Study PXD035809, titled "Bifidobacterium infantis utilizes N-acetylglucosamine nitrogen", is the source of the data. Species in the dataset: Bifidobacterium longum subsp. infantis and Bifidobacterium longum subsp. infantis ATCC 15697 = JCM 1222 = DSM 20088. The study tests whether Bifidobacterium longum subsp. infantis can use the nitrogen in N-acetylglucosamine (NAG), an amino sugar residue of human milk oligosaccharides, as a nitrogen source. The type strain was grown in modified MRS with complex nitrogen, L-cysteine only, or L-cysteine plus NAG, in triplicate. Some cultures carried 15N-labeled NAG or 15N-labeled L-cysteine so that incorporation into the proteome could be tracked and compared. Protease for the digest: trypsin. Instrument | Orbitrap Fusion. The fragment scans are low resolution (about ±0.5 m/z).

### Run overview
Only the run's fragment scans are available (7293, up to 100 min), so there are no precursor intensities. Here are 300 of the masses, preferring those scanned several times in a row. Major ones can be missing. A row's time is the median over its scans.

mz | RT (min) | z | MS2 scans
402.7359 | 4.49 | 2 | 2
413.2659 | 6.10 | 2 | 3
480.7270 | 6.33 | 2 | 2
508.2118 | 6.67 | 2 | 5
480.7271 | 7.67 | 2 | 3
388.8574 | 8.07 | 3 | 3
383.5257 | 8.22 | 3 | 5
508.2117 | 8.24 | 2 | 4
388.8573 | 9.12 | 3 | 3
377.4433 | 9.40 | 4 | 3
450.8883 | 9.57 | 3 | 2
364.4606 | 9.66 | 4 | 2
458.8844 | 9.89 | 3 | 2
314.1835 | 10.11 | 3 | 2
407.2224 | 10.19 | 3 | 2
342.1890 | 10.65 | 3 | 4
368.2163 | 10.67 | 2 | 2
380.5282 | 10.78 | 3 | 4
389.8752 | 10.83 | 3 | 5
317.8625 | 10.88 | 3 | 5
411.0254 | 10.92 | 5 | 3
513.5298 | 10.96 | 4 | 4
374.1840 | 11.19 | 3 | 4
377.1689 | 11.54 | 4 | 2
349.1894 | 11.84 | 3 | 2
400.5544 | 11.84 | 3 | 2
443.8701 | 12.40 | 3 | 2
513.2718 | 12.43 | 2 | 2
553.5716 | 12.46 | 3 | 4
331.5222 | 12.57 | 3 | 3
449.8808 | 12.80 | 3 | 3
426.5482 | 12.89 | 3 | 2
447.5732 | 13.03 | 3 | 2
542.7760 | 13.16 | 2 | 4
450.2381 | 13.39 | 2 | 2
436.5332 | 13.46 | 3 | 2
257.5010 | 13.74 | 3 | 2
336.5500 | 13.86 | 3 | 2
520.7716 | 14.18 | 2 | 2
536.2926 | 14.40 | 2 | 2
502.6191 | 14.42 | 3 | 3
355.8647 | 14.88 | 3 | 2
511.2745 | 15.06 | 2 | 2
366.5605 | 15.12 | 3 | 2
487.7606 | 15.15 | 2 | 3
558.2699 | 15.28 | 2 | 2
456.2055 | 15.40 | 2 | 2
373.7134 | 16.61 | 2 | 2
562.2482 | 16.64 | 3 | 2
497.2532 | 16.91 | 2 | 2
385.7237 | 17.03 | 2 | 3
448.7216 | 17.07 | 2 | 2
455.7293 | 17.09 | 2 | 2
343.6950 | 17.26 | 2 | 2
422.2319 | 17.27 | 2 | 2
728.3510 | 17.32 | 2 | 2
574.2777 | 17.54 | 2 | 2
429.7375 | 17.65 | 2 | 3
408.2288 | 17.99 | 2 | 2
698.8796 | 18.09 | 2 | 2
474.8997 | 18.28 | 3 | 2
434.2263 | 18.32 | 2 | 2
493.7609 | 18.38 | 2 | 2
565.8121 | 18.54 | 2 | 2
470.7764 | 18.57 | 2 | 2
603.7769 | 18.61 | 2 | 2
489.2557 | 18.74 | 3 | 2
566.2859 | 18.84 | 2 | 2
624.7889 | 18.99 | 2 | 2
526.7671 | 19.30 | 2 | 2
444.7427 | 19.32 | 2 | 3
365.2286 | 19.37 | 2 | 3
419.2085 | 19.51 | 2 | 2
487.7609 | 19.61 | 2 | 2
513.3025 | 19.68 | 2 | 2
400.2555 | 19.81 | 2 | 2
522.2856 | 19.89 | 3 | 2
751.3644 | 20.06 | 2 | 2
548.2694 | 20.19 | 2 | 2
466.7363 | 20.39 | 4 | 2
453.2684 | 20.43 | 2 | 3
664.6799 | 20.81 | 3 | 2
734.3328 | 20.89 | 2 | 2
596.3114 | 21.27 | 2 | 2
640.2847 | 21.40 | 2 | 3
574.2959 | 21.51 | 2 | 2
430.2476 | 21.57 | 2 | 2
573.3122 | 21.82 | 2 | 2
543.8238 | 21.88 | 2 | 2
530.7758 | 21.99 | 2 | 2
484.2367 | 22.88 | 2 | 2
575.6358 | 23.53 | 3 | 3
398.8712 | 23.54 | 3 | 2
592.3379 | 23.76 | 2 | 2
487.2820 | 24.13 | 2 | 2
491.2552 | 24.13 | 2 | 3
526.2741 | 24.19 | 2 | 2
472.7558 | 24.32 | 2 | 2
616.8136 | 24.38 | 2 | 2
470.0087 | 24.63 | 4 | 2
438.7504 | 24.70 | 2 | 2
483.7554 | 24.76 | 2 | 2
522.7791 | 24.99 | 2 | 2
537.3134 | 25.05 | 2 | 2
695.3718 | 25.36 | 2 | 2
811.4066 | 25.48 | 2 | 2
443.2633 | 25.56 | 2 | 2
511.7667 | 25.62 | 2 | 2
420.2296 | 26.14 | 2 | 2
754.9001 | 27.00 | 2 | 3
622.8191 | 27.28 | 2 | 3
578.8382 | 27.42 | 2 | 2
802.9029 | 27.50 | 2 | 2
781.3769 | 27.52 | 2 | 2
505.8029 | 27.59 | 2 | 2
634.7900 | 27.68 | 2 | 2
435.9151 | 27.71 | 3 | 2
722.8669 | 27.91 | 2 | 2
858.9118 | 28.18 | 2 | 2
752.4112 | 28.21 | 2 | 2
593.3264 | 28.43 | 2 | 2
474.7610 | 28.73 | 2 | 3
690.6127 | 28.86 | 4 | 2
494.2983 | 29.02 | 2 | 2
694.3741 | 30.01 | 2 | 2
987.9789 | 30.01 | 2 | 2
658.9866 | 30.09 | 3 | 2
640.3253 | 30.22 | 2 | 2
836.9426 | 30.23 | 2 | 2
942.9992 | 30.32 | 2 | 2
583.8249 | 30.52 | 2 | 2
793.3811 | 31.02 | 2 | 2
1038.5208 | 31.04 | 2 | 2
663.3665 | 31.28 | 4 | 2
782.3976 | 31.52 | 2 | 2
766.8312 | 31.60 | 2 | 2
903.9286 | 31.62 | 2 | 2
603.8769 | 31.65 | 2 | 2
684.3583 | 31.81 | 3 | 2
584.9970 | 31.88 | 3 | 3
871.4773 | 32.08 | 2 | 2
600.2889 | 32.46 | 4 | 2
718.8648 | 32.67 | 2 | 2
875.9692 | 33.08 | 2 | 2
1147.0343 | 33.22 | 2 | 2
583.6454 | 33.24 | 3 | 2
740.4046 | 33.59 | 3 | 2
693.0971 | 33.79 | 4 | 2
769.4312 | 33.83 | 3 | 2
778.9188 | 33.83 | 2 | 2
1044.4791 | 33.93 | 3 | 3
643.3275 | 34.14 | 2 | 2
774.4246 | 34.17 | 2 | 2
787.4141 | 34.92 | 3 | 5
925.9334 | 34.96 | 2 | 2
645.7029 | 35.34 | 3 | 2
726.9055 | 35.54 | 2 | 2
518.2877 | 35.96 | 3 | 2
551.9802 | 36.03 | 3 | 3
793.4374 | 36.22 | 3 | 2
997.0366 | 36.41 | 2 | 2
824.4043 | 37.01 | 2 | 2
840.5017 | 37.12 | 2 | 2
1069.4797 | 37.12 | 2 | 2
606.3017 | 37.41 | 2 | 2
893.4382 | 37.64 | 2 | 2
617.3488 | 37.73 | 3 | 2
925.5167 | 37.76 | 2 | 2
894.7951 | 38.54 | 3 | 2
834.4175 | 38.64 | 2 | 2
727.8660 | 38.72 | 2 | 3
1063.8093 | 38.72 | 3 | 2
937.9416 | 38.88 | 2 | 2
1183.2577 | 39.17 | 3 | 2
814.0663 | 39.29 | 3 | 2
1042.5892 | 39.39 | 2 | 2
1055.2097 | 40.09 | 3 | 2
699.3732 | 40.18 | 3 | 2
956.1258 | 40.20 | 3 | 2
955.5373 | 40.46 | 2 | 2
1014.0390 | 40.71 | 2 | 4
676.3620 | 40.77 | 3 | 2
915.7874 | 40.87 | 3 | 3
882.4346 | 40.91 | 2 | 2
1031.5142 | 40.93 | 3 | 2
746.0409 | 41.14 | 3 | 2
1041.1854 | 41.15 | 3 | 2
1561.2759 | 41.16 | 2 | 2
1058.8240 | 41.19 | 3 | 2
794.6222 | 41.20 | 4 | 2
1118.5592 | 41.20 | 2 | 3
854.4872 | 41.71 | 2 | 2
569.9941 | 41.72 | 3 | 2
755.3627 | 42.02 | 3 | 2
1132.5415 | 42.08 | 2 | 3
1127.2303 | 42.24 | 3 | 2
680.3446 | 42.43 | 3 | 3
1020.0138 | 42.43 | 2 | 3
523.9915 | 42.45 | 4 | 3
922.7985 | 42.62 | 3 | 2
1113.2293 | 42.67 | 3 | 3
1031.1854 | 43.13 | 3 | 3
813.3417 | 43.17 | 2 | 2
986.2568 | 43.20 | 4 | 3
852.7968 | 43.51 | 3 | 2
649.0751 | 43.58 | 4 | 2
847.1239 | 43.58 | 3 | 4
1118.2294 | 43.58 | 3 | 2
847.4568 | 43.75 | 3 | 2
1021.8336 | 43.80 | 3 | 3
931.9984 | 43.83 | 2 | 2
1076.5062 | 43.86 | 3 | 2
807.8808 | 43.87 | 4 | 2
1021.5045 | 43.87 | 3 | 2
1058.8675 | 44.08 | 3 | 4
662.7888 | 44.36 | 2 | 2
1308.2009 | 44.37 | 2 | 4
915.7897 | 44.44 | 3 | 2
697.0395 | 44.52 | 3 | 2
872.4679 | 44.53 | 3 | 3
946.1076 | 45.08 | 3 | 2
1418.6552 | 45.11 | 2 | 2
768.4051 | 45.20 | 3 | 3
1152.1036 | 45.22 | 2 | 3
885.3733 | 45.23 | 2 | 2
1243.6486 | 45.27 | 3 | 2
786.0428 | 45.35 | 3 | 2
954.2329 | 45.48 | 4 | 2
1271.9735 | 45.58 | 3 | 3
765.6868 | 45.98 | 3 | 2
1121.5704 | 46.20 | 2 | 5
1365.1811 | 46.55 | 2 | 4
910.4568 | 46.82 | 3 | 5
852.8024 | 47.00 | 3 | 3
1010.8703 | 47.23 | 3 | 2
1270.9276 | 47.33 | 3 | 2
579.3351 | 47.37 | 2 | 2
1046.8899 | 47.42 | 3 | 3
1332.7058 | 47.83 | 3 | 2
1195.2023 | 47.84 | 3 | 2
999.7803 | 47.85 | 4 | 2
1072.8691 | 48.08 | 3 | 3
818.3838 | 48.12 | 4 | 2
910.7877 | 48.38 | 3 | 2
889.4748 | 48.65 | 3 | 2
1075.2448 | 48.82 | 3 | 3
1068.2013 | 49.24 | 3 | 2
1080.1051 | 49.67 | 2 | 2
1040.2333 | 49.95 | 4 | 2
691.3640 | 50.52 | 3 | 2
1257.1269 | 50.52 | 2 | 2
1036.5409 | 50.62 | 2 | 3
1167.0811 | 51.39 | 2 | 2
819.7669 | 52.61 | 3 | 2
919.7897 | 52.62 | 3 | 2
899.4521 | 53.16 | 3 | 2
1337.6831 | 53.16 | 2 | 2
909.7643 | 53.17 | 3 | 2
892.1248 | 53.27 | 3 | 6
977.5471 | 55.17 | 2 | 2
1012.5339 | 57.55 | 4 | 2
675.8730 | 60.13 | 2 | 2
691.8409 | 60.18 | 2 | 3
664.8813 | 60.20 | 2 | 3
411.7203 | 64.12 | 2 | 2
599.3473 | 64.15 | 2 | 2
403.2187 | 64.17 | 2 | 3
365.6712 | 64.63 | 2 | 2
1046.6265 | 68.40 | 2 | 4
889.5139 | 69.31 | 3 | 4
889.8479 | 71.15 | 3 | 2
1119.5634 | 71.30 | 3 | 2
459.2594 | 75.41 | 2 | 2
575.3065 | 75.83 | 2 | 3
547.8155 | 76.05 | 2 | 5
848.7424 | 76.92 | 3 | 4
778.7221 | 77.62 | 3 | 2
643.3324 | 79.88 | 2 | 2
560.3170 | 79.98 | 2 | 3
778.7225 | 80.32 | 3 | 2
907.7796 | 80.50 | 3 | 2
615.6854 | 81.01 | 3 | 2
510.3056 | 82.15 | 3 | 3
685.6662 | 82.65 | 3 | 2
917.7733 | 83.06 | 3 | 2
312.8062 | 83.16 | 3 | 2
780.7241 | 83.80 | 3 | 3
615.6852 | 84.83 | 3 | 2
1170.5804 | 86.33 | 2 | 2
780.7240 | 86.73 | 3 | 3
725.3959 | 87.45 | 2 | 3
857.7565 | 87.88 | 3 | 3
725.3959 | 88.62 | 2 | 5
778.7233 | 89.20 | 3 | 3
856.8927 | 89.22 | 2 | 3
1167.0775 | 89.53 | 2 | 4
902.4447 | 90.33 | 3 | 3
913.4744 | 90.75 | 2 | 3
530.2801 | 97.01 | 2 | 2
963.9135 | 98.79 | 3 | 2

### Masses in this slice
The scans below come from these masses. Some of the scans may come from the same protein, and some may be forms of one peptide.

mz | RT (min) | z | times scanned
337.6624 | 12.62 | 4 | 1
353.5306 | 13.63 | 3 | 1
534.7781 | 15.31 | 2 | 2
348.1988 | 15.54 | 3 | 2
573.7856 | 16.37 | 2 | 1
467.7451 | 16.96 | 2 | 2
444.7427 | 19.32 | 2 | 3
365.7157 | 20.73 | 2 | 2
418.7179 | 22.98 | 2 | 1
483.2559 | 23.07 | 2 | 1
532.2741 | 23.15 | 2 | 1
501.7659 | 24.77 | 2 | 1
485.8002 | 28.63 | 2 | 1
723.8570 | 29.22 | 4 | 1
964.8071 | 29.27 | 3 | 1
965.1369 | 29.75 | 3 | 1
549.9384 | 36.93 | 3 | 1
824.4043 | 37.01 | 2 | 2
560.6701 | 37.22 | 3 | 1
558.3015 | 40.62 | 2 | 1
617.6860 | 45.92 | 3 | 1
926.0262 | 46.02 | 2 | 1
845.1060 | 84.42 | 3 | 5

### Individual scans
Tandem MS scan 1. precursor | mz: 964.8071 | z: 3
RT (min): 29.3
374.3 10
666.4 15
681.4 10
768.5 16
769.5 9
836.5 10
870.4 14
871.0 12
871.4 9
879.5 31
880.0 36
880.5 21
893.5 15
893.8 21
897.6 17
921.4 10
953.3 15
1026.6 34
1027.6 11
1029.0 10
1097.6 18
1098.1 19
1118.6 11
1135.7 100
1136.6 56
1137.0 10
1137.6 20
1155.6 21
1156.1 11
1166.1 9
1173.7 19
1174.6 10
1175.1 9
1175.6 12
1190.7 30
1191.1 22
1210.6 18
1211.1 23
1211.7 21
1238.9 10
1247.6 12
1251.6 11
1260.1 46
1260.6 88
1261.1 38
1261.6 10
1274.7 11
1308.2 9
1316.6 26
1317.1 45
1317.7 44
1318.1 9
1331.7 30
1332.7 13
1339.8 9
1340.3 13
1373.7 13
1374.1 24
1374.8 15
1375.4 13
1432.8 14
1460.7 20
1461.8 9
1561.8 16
Best hit: TLNALADHGNGAPSIEGTFEESHAVINK [0.99]
From: Transaldolase (tal, B7GQV5)
Fragment ions: 374.3 y3, 666.4 y12++, 681.4 y6, 768.5 y7, 769.5 y7 isotope, 836.5 b8, 879.5 y16++, 893.5 b9, 893.8 y26+++, 897.6 y8, 1026.6 y9, 1027.6 y9 isotope, 1029.0 y20++, 1097.6 y21++ or b22-H2O++, 1118.6 b12-NH3, 1135.7 b12, 1136.6 b12 isotope, 1166.1 b23-H2O++, 1173.7 y10, 1174.6 y10 isotope, 1175.1 b23++, 1190.7 y23++, 1210.6 b24++, 1260.1 b25++, 1274.7 y11, 1317.1 b26++, 1331.7 y12, 1332.7 y12 isotope, 1339.8 y26++, 1373.7 b27++, 1432.8 b15, 1460.7 y13, 1461.8 y13 isotope, 1561.8 b16

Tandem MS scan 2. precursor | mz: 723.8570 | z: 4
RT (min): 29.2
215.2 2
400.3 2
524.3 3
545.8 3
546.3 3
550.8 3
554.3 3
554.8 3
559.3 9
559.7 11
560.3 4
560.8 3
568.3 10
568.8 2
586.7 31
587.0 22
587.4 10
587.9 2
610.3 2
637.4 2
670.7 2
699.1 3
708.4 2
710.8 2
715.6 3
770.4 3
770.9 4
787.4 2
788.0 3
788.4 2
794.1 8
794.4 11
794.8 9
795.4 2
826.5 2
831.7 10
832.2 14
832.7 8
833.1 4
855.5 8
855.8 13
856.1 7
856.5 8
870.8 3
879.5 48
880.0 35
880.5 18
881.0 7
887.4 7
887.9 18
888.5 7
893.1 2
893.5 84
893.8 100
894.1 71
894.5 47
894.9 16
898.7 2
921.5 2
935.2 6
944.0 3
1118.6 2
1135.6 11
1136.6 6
The same neutral mass as scan 1, at another charge and at about the same time. Shared peaks include that scan's b9, b12, y16++ and y26+++.
Best hit: TLNALADHGNGAPSIEGTFEESHAVINK [0.90]
From: Transaldolase (tal, B7GQV5)
Fragment ions: 215.2 b2, 400.3 b4, 568.3 b12++, 586.7 y16+++, 587.4 y10++, 787.4 y14++, 794.4 y23+++, 832.2 y24+++, 855.8 y25+++, 879.5 y16++, 893.5 b9, 893.8 y26+++, 1118.6 b12-NH3, 1135.6 b12, 1136.6 b12 isotope

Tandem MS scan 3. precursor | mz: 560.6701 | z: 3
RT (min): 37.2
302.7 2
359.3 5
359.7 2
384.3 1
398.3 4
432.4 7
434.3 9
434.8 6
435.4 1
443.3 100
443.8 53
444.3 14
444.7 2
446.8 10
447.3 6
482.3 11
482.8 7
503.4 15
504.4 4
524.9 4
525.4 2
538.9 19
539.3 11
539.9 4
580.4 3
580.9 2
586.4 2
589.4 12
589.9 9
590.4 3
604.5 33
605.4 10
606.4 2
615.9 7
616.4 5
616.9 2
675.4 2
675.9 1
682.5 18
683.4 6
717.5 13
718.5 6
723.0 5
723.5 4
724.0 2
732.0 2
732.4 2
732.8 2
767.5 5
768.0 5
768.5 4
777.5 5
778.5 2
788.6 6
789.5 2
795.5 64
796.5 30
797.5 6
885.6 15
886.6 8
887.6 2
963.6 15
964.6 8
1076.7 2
Best hit: IPATLEGLPAITATLAK [0.90]
From: Transaldolase (tal, B7GQV5)
Fragment ions: 302.7 y6++, 359.3 y7++, 398.3 b8++, 432.4 y4, 434.3 y9-H2O++, 443.3 y9++, 446.8 b9++, 482.3 b10++, 503.4 y5, 504.4 y5 isotope, 538.9 b11++, 580.4 b12-H2O++, 589.4 b12++, 604.5 y6, 605.4 y6 isotope, 615.9 b13-H2O++, 675.4 b14++, 682.5 b7, 683.4 b7 isotope, 717.5 y7, 718.5 y7 isotope, 723.0 b15-H2O++, 777.5 b8-H2O, 778.5 b8-H2O isotope, 788.6 y8, 789.5 y8 isotope, 795.5 b8, 796.5 b8 isotope, 885.6 y9, 886.6 y9 isotope, 963.6 b10, 964.6 b10 isotope, 1076.7 b11

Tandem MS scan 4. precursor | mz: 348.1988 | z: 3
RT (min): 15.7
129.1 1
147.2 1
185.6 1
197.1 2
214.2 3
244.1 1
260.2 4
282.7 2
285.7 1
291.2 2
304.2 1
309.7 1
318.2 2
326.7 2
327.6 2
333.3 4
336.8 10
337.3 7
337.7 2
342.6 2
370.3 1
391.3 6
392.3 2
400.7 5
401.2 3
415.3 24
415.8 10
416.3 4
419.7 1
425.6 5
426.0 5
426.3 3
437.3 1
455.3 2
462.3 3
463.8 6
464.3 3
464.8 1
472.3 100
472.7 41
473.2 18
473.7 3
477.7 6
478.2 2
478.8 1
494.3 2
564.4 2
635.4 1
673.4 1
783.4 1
Best hit: VNRPNAMIK [0.99]
From: Transaldolase (tal, B7GQV5)
Fragment ions: 214.2 b2, 260.2 y2, 336.8 y6++, 391.3 y3, 415.3 y7++, 462.3 y4, 472.3 y8++

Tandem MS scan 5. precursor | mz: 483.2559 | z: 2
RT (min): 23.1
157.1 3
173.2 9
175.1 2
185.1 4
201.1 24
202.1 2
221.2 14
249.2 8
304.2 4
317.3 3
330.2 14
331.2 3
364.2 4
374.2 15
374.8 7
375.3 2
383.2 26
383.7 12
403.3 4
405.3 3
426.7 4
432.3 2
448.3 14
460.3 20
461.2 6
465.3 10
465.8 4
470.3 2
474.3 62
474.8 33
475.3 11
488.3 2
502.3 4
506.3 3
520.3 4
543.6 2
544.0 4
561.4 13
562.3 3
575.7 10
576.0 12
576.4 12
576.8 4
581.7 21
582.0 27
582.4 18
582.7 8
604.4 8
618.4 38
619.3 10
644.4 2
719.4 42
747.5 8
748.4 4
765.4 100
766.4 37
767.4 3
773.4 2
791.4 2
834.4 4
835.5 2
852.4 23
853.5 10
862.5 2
Best hit: ISFGTGVER [0.99]
From: Large ribosomal subunit protein bL19 (rplS, B7GN35)
Fragment ions: 157.1 y1-H2O, 173.2 a2, 175.1 y1, 201.1 b2, 304.2 y2, 330.2 b3-H2O, 374.2 y7-H2O++, 383.2 y7++, 403.3 y3, 405.3 b4, 426.7 y8++, 460.3 y4, 461.2 y4 isotope, 474.3 prec-H2O++, 488.3 b5-H2O, 506.3 b5, 561.4 y5, 562.3 y5 isotope, 618.4 y6, 619.3 y6 isotope, 644.4 b7-H2O, 747.5 y7-H2O, 765.4 y7, 766.4 y7 isotope, 773.4 b8-H2O, 791.4 b8, 834.4 y8-H2O, 852.4 y8, 853.5 y8 isotope

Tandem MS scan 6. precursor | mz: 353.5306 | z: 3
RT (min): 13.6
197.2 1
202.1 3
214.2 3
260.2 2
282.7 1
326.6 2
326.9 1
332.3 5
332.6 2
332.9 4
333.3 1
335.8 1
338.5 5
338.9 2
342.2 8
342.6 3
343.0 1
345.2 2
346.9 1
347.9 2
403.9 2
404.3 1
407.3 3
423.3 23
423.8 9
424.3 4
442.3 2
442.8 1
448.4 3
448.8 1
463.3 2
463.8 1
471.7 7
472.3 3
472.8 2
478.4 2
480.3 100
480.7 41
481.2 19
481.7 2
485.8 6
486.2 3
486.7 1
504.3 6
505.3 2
Compared with scan 4, this peptide measures about 16.00 Da heavier. The peaks in common include scan 4's b2. Moved by the same mass, divided by the ion's charge: that scan's y3 to 407.3, y4 to 478.4, y7++ to 423.3, y8++ to 480.3.
Best hit: VNRPNAM[Oxidation]IK [0.99]
From: Transaldolase (tal, B7GQV5)
Fragment ions: 214.2 b2, 342.2 a3, 407.3 y3, 423.3 y7++, 478.4 y4, 480.3 y8++

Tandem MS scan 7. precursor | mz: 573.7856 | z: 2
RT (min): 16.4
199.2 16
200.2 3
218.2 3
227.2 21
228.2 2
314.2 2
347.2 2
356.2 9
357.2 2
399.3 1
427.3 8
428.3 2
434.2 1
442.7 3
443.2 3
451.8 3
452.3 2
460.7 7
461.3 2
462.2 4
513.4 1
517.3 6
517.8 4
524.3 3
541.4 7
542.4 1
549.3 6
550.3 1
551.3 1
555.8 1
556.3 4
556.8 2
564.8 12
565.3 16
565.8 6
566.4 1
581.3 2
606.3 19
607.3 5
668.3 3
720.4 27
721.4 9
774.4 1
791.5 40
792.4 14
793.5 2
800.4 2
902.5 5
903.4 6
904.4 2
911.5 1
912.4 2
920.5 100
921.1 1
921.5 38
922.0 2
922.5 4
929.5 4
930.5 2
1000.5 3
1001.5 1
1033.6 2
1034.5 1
Best hit: LLEANGSDEAK [0.99]
From: Transaldolase (tal, B7GQV5)
Fragment ions: 199.2 a2, 218.2 y2, 227.2 b2, 347.2 y3, 356.2 b3, 357.2 b3 isotope, 427.3 b4, 428.3 b4 isotope, 462.2 y4, 517.3 y10++, 524.3 b5-NH3, 541.4 b5, 542.4 b5 isotope, 549.3 y5, 550.3 y5 isotope, 564.8 prec-H2O++, 606.3 y6, 607.3 y6 isotope, 668.3 b7-NH3, 720.4 y7, 721.4 y7 isotope, 791.5 y8, 792.4 y8 isotope, 800.4 b8, 902.5 y9-H2O, 903.4 y9-NH3, 904.4 y9-NH3 isotope, 912.4 b9-NH3, 920.5 y9, 929.5 b9, 930.5 b9 isotope, 1000.5 b10, 1001.5 b10 isotope, 1033.6 y10, 1034.5 y10 isotope

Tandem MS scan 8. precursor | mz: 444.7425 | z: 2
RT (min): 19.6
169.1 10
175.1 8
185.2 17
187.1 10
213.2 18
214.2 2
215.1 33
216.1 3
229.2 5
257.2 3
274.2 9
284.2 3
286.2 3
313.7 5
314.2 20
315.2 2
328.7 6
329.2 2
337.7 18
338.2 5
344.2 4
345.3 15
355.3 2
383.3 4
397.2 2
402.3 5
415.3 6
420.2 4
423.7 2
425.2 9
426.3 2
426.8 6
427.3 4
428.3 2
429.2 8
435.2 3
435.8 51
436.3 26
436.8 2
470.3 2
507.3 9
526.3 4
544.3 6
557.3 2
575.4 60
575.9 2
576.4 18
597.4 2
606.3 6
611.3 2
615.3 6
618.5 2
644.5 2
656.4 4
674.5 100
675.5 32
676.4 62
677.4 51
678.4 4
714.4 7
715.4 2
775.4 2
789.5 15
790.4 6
Best hit: VDVETAVR [0.99]
From: Transaldolase (tal, B7GQV5)
Fragment ions: 175.1 y1, 187.1 a2, 215.1 b2, 257.2 y2-NH3, 274.2 y2, 286.2 a3, 314.2 b3, 337.7 y6++, 345.3 y3, 415.3 a4, 425.2 b4-H2O, 435.8 prec-H2O++, 526.3 b5-H2O, 544.3 b5, 575.4 y5, 597.4 b6-H2O, 615.3 b6, 656.4 y6-H2O, 674.5 y6, 675.5 y6 isotope, 714.4 b7, 715.4 b7 isotope, 789.5 y7, 790.4 y7 isotope

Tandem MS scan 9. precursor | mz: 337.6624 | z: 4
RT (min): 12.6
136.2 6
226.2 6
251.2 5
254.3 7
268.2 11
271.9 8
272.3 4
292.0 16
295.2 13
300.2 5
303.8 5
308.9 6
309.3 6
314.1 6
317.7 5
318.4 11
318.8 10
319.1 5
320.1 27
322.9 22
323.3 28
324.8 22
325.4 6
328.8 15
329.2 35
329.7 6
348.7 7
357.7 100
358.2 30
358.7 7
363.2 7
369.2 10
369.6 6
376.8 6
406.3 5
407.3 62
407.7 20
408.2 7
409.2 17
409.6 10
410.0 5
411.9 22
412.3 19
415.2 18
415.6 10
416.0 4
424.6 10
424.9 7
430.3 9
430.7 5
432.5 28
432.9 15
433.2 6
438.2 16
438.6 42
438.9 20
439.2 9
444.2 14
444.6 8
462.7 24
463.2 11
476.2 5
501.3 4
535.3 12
Best hit: unknown

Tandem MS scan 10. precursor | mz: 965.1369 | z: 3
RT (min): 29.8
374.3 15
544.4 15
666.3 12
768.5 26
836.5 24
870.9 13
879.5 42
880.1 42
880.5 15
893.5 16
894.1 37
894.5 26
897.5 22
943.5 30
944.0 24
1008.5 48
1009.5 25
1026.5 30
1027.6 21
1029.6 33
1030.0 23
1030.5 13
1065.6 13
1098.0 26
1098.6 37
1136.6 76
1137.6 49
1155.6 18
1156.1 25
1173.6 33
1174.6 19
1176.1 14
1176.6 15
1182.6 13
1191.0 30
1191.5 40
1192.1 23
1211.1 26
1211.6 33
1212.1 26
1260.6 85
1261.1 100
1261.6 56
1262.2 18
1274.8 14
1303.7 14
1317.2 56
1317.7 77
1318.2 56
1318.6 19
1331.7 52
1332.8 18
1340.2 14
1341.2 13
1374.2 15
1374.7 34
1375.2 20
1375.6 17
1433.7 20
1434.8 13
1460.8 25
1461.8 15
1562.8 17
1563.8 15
Compared with scan 1, the neutral mass is about 0.99 Da heavier. The peaks in common include that scan's y9, y10, y11, y12, y13, y16++, y26++ and y26+++.
Best hit: TLNALADHGN[Deamidated]GAPSIEGTFEESHAVINK [0.95]
From: Transaldolase (tal, B7GQV5)
Fragment ions: 374.3 y3, 544.4 y5, 768.5 y7, 836.5 b8, 879.5 y16++, 893.5 b9, 894.1 y26+++, 897.5 y8, 943.5 y18++, 1008.5 b10, 1009.5 b10 isotope, 1026.5 y9, 1027.6 y9 isotope, 1029.6 y20++, 1065.6 b11, 1098.0 y21++ or b22-H2O++, 1136.6 b12, 1137.6 b12 isotope, 1155.6 y22++ or y10-H2O, 1173.6 y10, 1174.6 y10 isotope, 1191.5 y23++, 1211.1 b24++, 1260.6 b25++, 1274.8 y11, 1303.7 b14-NH3, 1317.2 b26++, 1331.7 y12, 1332.8 y12 isotope, 1340.2 y26++, 1374.2 b27++, 1433.7 b15, 1434.8 b15 isotope, 1460.8 y13, 1461.8 y13 isotope, 1562.8 b16, 1563.8 b16 isotope

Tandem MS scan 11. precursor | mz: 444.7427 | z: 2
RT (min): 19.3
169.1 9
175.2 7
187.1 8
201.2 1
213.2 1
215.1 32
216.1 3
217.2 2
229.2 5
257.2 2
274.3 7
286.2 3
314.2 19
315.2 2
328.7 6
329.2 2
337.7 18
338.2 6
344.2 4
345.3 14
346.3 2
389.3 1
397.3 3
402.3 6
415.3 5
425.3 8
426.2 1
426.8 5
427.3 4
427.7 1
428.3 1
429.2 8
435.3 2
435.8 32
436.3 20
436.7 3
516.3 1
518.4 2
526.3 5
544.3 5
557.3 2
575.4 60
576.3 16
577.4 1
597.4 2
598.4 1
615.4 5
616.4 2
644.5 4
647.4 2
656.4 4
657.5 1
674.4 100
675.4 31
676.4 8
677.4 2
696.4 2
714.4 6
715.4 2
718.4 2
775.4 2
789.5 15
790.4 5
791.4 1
The same precursor as scan 8 and at about the same time. Shared peaks include scan 8's b7, y1, y2, y3, y5, y6, y6++ and y7.
Best hit: VDVETAVR [0.99]
From: Transaldolase (tal, B7GQV5)
Fragment ions: 175.2 y1, 187.1 a2, 215.1 b2, 257.2 y2-NH3, 274.3 y2, 286.2 a3, 314.2 b3, 337.7 y6++, 345.3 y3, 415.3 a4, 425.3 b4-H2O, 426.2 b4-H2O isotope, 429.2 y4-NH3, 435.8 prec-H2O++, 526.3 b5-H2O, 544.3 b5, 557.3 y5-H2O, 575.4 y5, 576.3 y5 isotope, 597.4 b6-H2O, 598.4 b6-H2O isotope, 615.4 b6, 616.4 b6 isotope, 656.4 y6-H2O, 674.4 y6, 675.4 y6 isotope, 714.4 b7, 715.4 b7 isotope, 789.5 y7, 790.4 y7 isotope

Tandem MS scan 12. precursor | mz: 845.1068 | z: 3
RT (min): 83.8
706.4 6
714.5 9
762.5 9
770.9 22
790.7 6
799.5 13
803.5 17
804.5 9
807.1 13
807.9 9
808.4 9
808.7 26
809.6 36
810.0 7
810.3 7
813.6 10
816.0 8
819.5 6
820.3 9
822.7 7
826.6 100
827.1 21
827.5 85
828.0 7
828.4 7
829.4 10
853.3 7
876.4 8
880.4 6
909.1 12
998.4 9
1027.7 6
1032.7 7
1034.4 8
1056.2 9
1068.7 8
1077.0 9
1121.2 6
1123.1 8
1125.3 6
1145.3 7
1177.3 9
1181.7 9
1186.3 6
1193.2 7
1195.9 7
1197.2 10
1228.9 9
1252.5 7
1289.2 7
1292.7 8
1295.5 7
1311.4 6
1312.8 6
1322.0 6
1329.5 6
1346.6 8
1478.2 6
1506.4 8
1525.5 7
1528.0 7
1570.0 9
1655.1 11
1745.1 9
Best hit: unknown

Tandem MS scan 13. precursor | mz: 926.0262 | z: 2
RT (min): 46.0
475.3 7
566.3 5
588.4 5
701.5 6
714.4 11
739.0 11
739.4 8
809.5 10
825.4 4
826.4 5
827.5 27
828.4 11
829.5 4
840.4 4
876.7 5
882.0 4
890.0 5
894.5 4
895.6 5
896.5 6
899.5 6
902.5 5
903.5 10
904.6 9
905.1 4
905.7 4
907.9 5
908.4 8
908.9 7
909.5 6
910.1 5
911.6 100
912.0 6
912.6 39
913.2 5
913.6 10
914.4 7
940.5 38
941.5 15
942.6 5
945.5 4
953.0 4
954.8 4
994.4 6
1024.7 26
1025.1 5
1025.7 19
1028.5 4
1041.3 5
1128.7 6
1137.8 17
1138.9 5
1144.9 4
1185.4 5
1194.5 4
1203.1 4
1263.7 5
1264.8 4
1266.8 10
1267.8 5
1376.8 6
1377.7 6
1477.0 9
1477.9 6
Best hit: GAMDPIELLPILIQTAR [0.99]
From: non-specific serine/threonine protein kinase (Blon_0078, B7GSN0)
Fragment ions: 475.3 y4, 588.4 y5, 701.5 y6, 714.4 b7, 739.0 y13++, 809.5 b8-H2O, 827.5 b8, 828.4 b8 isotope, 911.6 y8, 940.5 b9, 941.5 b9 isotope, 1024.7 y9, 1137.8 y10, 1138.9 y10 isotope, 1263.7 b12, 1264.8 b12 isotope, 1266.8 y11, 1267.8 y11 isotope, 1376.8 b13, 1377.7 b13 isotope, 1477.0 y13, 1477.9 y13 isotope

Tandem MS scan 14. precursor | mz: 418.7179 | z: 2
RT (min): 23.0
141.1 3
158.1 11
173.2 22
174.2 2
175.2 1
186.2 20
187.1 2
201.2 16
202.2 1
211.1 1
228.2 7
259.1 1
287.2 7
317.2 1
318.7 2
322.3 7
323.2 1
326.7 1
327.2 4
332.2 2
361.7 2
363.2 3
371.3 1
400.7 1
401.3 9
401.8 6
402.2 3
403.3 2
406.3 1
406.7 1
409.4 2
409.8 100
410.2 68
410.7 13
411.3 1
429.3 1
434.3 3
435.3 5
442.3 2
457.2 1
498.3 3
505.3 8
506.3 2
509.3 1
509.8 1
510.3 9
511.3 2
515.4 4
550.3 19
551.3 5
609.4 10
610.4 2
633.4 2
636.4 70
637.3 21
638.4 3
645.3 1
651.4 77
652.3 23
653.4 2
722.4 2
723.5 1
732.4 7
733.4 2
Best hit: NATDIFR [0.80]; or NATDLFR [0.15]
From: Transaldolase (tal, B7GQV5)
Fragment ions (top candidate): 158.1 a2 or y1-NH3, 186.2 b2, 287.2 b3, 322.3 y2, 402.2 b4, 409.8 prec-H2O++, 435.3 y3, 498.3 b5-NH3, 515.4 b5, 550.3 y4, 551.3 y4 isotope, 651.4 y5, 652.3 y5 isotope

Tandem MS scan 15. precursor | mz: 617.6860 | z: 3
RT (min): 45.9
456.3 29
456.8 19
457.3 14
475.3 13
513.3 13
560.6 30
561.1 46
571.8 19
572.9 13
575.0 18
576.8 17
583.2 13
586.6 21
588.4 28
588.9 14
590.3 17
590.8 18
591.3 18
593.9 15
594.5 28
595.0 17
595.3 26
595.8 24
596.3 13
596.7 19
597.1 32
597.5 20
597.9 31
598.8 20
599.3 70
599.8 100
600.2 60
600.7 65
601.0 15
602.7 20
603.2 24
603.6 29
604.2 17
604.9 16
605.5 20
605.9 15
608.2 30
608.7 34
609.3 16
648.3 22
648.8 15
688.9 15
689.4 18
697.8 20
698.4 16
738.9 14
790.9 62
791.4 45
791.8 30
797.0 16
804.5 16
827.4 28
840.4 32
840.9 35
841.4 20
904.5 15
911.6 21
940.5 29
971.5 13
The same neutral mass as scan 13, in a different charge state and at about the same time. The peaks in common include that scan's b8, b9, y4, y5 and y8.
Best hit: GAMDPIELLPILIQTAR [0.90]
From: non-specific serine/threonine protein kinase (Blon_0078, B7GSN0)
Fragment ions: 456.3 y8++, 475.3 y4, 588.4 y5, 688.9 b13++, 827.4 b8, 911.6 y8, 940.5 b9

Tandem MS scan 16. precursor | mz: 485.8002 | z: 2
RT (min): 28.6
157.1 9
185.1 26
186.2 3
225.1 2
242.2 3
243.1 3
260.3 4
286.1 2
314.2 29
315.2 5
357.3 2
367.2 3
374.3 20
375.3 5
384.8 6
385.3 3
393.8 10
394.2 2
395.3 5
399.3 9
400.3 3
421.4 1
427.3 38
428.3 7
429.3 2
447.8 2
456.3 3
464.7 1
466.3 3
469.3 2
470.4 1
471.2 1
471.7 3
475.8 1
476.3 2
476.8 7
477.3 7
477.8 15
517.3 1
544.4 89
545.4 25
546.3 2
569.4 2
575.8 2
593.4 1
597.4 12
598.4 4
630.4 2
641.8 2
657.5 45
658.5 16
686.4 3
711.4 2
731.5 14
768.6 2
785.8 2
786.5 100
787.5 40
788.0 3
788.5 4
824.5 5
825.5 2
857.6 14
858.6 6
Best hit: LAELGINLK [0.99]
From: Transaldolase (tal, B7GQV5)
Fragment ions: 157.1 a2, 185.1 b2, 242.2 y2-H2O, 260.3 y2, 314.2 b3, 374.3 y3, 375.3 y3 isotope, 393.8 y7++, 399.3 a4, 427.3 b4, 428.3 b4 isotope, 456.3 a5, 466.3 b5-H2O, 469.3 y4-H2O, 476.8 prec-H2O++, 544.4 y5, 545.4 y5 isotope, 597.4 b6, 598.4 b6 isotope, 657.5 y6, 658.5 y6 isotope, 711.4 b7, 768.6 y7-H2O, 786.5 y7, 787.5 y7 isotope, 824.5 b8, 825.5 b8 isotope, 857.6 y8, 858.6 y8 isotope

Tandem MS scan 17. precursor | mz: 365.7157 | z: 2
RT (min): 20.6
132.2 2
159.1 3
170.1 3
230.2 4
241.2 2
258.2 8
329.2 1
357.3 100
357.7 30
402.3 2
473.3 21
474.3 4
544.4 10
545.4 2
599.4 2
Best hit: WAALAAK [0.98]
From: Transaldolase (tal, B7GQV5)
Fragment ions: 230.2 a2, 258.2 b2, 329.2 b3, 402.3 y4, 473.3 y5, 474.3 y5 isotope, 544.4 y6, 545.4 y6 isotope

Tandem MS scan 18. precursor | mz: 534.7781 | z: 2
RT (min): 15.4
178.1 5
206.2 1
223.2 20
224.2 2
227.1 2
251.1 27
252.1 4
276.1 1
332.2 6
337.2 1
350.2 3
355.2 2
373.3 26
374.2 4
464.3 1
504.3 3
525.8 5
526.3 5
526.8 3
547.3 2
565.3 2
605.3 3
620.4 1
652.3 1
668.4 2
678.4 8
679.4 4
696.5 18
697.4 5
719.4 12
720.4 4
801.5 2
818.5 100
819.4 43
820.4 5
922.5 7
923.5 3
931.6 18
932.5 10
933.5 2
Best hit: HIVNTMPEK [0.99]
From: Transaldolase (tal, B7GQV5)
Fragment ions: 223.2 a2, 251.1 b2, 332.2 b3-H2O, 350.2 b3, 355.2 y3-H2O, 373.3 y3, 374.2 y3 isotope, 464.3 b4, 504.3 y4, 525.8 prec-H2O++, 547.3 b5-H2O, 565.3 b5, 605.3 y5, 678.4 b6-H2O, 696.5 b6, 697.4 b6 isotope, 719.4 y6, 720.4 y6 isotope, 818.5 y7, 819.4 y7 isotope, 922.5 b8, 923.5 b8 isotope, 931.6 y8, 932.5 y8 isotope

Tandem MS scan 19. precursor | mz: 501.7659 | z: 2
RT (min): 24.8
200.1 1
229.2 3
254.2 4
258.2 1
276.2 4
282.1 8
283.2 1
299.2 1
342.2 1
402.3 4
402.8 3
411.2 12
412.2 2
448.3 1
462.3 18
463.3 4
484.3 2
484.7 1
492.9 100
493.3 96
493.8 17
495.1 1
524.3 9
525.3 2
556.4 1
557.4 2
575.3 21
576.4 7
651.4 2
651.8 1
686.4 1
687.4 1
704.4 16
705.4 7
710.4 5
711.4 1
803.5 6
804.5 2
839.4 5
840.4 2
Best hit: QAVELWEK [0.99]
From: Transaldolase (tal, B7GQV5)
Fragment ions: 276.2 y2, 282.1 b3-NH3, 402.3 y6++, 411.2 b4-NH3, 412.2 b4-NH3 isotope, 462.3 y3, 463.3 y3 isotope, 492.9 prec-H2O++, 524.3 b5-NH3, 525.3 b5-NH3 isotope, 557.4 y4-H2O, 575.3 y4, 576.4 y4 isotope, 704.4 y5, 705.4 y5 isotope, 710.4 b6-NH3, 711.4 b6-NH3 isotope, 803.5 y6, 804.5 y6 isotope, 839.4 b7-NH3, 840.4 b7-NH3 isotope

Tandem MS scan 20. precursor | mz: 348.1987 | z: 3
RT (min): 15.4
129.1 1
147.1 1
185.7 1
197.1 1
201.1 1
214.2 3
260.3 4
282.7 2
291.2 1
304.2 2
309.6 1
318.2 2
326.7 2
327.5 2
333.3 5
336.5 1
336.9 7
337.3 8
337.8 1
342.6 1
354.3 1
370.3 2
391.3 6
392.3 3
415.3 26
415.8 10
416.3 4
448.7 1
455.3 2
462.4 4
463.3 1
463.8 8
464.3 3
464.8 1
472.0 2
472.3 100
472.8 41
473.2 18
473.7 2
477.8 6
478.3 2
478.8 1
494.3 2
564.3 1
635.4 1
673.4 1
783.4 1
Same precursor as scan 4 and at about the same time. Recurring here: scan 4's b2, y2, y3, y4, y6++, y7++ and y8++.
Best hit: VNRPNAMIK [0.99]
From: Transaldolase (tal, B7GQV5)
Fragment ions: 214.2 b2, 260.3 y2, 337.3 y6++, 391.3 y3, 415.3 y7++, 462.4 y4, 463.3 y4 isotope, 472.3 y8++

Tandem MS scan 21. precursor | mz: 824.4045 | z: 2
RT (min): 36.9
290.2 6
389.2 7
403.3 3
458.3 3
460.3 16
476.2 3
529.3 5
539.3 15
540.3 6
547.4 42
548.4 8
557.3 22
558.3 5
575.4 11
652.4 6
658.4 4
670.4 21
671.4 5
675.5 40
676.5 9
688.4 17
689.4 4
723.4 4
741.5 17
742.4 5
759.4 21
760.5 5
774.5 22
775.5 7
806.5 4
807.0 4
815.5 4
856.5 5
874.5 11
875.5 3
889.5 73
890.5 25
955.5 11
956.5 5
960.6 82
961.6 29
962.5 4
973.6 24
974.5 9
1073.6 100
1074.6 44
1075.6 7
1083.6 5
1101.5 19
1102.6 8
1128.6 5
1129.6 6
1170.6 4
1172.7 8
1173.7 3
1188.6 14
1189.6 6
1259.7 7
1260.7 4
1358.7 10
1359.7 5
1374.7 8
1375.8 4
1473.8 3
Best hit: SWDSVLADVQSGIDR [0.99]
From: Transaldolase (tal, B7GQV5)
Fragment ions: 290.2 y2, 389.2 b3, 403.3 y3, 458.3 b4-H2O, 460.3 y4, 476.2 b4, 529.3 y5-H2O, 547.4 y5, 548.4 y5 isotope, 557.3 b5-H2O, 575.4 b5, 658.4 y6-NH3, 670.4 b6-H2O, 675.5 y6, 676.5 y6 isotope, 688.4 b6, 689.4 b6 isotope, 741.5 b7-H2O, 742.4 b7-H2O isotope, 759.4 b7, 760.5 b7 isotope, 774.5 y7, 775.5 y7 isotope, 815.5 prec-H2O++, 856.5 b8-H2O, 874.5 b8, 875.5 b8 isotope, 889.5 y8, 890.5 y8 isotope, 955.5 b9-H2O, 960.6 y9, 961.6 y9 isotope, 973.6 b9, 974.5 b9 isotope, 1073.6 y10, 1074.6 y10 isotope, 1083.6 b10-H2O, 1101.5 b10, 1102.6 b10 isotope, 1170.6 b11-H2O, 1172.7 y11, 1173.7 y11 isotope, 1188.6 b11, 1189.6 b11 isotope, 1259.7 y12, 1260.7 y12 isotope, 1358.7 b13, 1359.7 b13 isotope, 1374.7 y13, 1375.8 y13 isotope, 1473.8 b14

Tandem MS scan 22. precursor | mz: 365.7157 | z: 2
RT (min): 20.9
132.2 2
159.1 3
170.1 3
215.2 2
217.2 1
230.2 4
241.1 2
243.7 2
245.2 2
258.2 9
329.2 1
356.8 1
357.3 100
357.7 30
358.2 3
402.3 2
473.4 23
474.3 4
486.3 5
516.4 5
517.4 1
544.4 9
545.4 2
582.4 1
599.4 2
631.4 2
The same precursor as scan 17 and at about the same time. The peaks in common include that scan's b2, b3, y4, y5 and y6.
Best hit: WAALAAK [0.95]
From: Transaldolase (tal, B7GQV5)
Fragment ions: 230.2 a2, 258.2 b2, 329.2 b3, 357.7 prec-NH3++, 402.3 y4, 473.4 y5, 474.3 y5 isotope, 544.4 y6, 545.4 y6 isotope

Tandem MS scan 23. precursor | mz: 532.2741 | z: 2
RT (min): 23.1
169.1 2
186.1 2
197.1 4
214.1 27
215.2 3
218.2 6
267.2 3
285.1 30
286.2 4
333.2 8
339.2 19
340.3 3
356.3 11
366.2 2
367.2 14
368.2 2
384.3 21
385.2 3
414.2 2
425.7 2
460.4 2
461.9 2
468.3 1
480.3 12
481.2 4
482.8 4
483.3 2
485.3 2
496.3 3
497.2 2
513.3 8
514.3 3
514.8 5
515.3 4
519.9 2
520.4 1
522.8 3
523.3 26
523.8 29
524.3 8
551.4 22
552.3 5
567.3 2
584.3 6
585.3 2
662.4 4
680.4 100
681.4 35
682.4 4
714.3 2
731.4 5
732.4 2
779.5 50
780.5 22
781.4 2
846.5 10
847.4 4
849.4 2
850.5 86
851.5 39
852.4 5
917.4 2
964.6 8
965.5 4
Best hit: VNAVEAFDAK [0.99]
From: Large ribosomal subunit protein bL19 (rplS, B7GN35)
Fragment ions: 197.1 b2-NH3, 214.1 b2, 218.2 y2, 267.2 b3-H2O, 285.1 b3, 333.2 y3, 356.3 a4, 366.2 b4-H2O, 367.2 b4-NH3, 368.2 b4-NH3 isotope, 384.3 b4, 385.2 b4 isotope, 480.3 y4, 481.2 y4 isotope, 482.8 y9++, 496.3 b5-NH3, 513.3 b5, 514.3 b5 isotope, 523.3 prec-H2O++, 551.4 y5, 552.3 y5 isotope, 567.3 b6-NH3, 584.3 b6, 585.3 b6 isotope, 662.4 y6-H2O, 680.4 y6, 681.4 y6 isotope, 714.3 b7-NH3, 731.4 b7, 732.4 b7 isotope, 779.5 y7, 780.5 y7 isotope, 846.5 b8, 847.4 b8 isotope, 850.5 y8, 851.5 y8 isotope, 917.4 b9, 964.6 y9, 965.5 y9 isotope

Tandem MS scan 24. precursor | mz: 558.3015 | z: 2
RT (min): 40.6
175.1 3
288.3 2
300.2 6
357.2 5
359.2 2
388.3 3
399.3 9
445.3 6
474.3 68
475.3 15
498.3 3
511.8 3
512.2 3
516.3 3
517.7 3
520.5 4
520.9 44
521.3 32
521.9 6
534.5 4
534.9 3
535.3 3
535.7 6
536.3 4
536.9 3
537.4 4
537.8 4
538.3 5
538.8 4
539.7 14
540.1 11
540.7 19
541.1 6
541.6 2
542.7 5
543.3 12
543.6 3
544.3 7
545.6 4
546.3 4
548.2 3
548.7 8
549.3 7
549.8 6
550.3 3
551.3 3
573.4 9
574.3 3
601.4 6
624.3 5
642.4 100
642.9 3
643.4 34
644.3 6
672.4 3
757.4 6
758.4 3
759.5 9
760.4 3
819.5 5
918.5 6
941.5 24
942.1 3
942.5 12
Best hit: GSVIDAVDAIVG [0.99]
From: Pyrroline-5-carboxylate reductase (proC, B7GST6)
Fragment ions: 175.1 y2, 288.3 y3, 357.2 b4, 359.2 y4, 474.3 y5, 475.3 y5 isotope, 543.3 b6, 573.4 y6, 574.3 y6 isotope, 624.3 b7-H2O, 642.4 b7, 757.4 b8, 758.4 b8 isotope, 759.5 y8, 760.4 y8 isotope, 941.5 b10

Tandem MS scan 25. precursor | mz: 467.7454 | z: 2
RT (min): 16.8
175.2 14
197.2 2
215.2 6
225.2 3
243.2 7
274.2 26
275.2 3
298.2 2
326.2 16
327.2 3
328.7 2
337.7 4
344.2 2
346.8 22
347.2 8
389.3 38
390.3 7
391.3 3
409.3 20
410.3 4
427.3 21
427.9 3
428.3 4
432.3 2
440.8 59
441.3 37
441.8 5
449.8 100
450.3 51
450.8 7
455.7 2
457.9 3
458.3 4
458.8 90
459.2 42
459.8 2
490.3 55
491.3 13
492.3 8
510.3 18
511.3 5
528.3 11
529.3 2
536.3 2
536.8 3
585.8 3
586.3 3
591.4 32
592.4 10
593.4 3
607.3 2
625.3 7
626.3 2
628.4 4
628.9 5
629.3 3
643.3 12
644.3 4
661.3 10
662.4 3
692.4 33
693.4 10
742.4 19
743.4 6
Best hit: ELTTTDVR [0.99]
From: Transaldolase (tal, B7GQV5)
Fragment ions: 175.2 y1, 215.2 a2, 225.2 b2-H2O, 243.2 b2, 274.2 y2, 326.2 b3-H2O, 344.2 b3, 346.8 y6++, 389.3 y3, 390.3 y3 isotope, 427.3 b4-H2O, 458.8 prec-H2O++, 490.3 y4, 491.3 y4 isotope, 528.3 b5-H2O, 529.3 b5-H2O isotope, 591.4 y5, 592.4 y5 isotope, 643.3 b6-H2O, 644.3 b6-H2O isotope, 661.3 b6, 662.4 b6 isotope, 692.4 y6, 693.4 y6 isotope, 742.4 b7-H2O, 743.4 b7-H2O isotope

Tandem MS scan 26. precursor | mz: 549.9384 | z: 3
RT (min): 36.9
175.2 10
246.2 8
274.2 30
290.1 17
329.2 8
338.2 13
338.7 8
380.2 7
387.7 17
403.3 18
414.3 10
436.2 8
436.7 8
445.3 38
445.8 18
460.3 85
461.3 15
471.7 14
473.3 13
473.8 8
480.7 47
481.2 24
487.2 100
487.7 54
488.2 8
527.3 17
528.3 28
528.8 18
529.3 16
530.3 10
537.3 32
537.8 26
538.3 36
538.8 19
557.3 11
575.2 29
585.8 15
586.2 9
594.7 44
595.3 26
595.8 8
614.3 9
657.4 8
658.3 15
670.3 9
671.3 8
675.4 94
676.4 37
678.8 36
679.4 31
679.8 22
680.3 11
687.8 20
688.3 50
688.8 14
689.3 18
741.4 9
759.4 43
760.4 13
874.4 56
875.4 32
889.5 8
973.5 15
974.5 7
Same neutral mass as scan 21, at another charge and at about the same time. Recurring here: scan 21's b7, b8, b9, y2, y3, y4, y6 and y8.
Best hit: SWDSVLADVQSGIDR [0.99]
From: Transaldolase (tal, B7GQV5)
Fragment ions: 175.2 y1, 246.2 a2, 274.2 b2, 290.1 y2, 329.2 y6-H2O++, 338.2 y6++, 380.2 b7++, 387.7 y7++, 403.3 y3, 436.2 y8-H2O++, 445.3 y8++, 460.3 y4, 461.3 y4 isotope, 480.7 y9++, 487.2 b9++, 537.3 y10++, 557.3 b5-H2O, 575.2 b5, 585.8 b11-H2O++, 594.7 b11++, 614.3 b12-H2O++, 657.4 y6-H2O, 658.3 y6-NH3, 670.3 b6-H2O, 675.4 y6, 676.4 y6 isotope, 687.8 y13++, 688.3 b6, 741.4 b7-H2O, 759.4 b7, 760.4 b7 isotope, 874.4 b8, 875.4 b8 isotope, 889.5 y8, 973.5 b9, 974.5 b9 isotope

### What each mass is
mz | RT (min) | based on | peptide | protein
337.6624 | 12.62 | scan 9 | not assigned | -
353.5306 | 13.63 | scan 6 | VNRPNAM[Oxidation]IK | tal
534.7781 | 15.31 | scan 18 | HIVNTMPEK | tal
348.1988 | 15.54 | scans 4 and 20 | VNRPNAMIK | tal
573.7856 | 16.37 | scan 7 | LLEANGSDEAK | tal
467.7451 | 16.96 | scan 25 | ELTTTDVR | tal
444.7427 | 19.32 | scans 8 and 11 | VDVETAVR | tal
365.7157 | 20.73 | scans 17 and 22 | WAALAAK | tal
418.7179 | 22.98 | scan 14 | NATDIFR (I or L uncertain) | tal
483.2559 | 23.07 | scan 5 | ISFGTGVER | rplS
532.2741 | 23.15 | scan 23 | VNAVEAFDAK | rplS
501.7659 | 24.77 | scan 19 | QAVELWEK | tal
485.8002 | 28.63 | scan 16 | LAELGINLK | tal
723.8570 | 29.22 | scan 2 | TLNALADHGNGAPSIEGTFEESHAVINK | tal
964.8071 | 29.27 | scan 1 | TLNALADHGNGAPSIEGTFEESHAVINK | tal
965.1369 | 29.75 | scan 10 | TLNALADHGN[Deamidated]GAPSIEGTFEESHAVINK | tal
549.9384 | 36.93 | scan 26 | SWDSVLADVQSGIDR | tal
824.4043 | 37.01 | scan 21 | SWDSVLADVQSGIDR | tal
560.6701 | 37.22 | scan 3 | IPATLEGLPAITATLAK | tal
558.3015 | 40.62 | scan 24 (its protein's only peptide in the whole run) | GSVIDAVDAIVG | proC (rests on one peptide)
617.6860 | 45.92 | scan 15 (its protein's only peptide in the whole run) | GAMDPIELLPILIQTAR | non-specific serine/threonine protein kinase (B7GSN0) (rests on one peptide)
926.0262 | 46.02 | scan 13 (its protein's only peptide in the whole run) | GAMDPIELLPILIQTAR | non-specific serine/threonine protein kinase (B7GSN0) (rests on one peptide)
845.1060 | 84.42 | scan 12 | not assigned | -

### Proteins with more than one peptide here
- Scans 1, 2, 3, 4, 6, 7, 8, 10, 11, 14, 16, 17, 18, 19, 20, 21, 22, 25 and 26: 12 peptides of Transaldolase (tal, B7GQV5). These scans cover residues 69-91, 122-155, 212-222, 250-256, 288-333 and 350-364 of its 367 residues.
- Scans 5 and 23: 2 peptides of Large ribosomal subunit protein bL19 (rplS, B7GN35). These scans cover residues 2-11 and 66-74 of its 121 residues.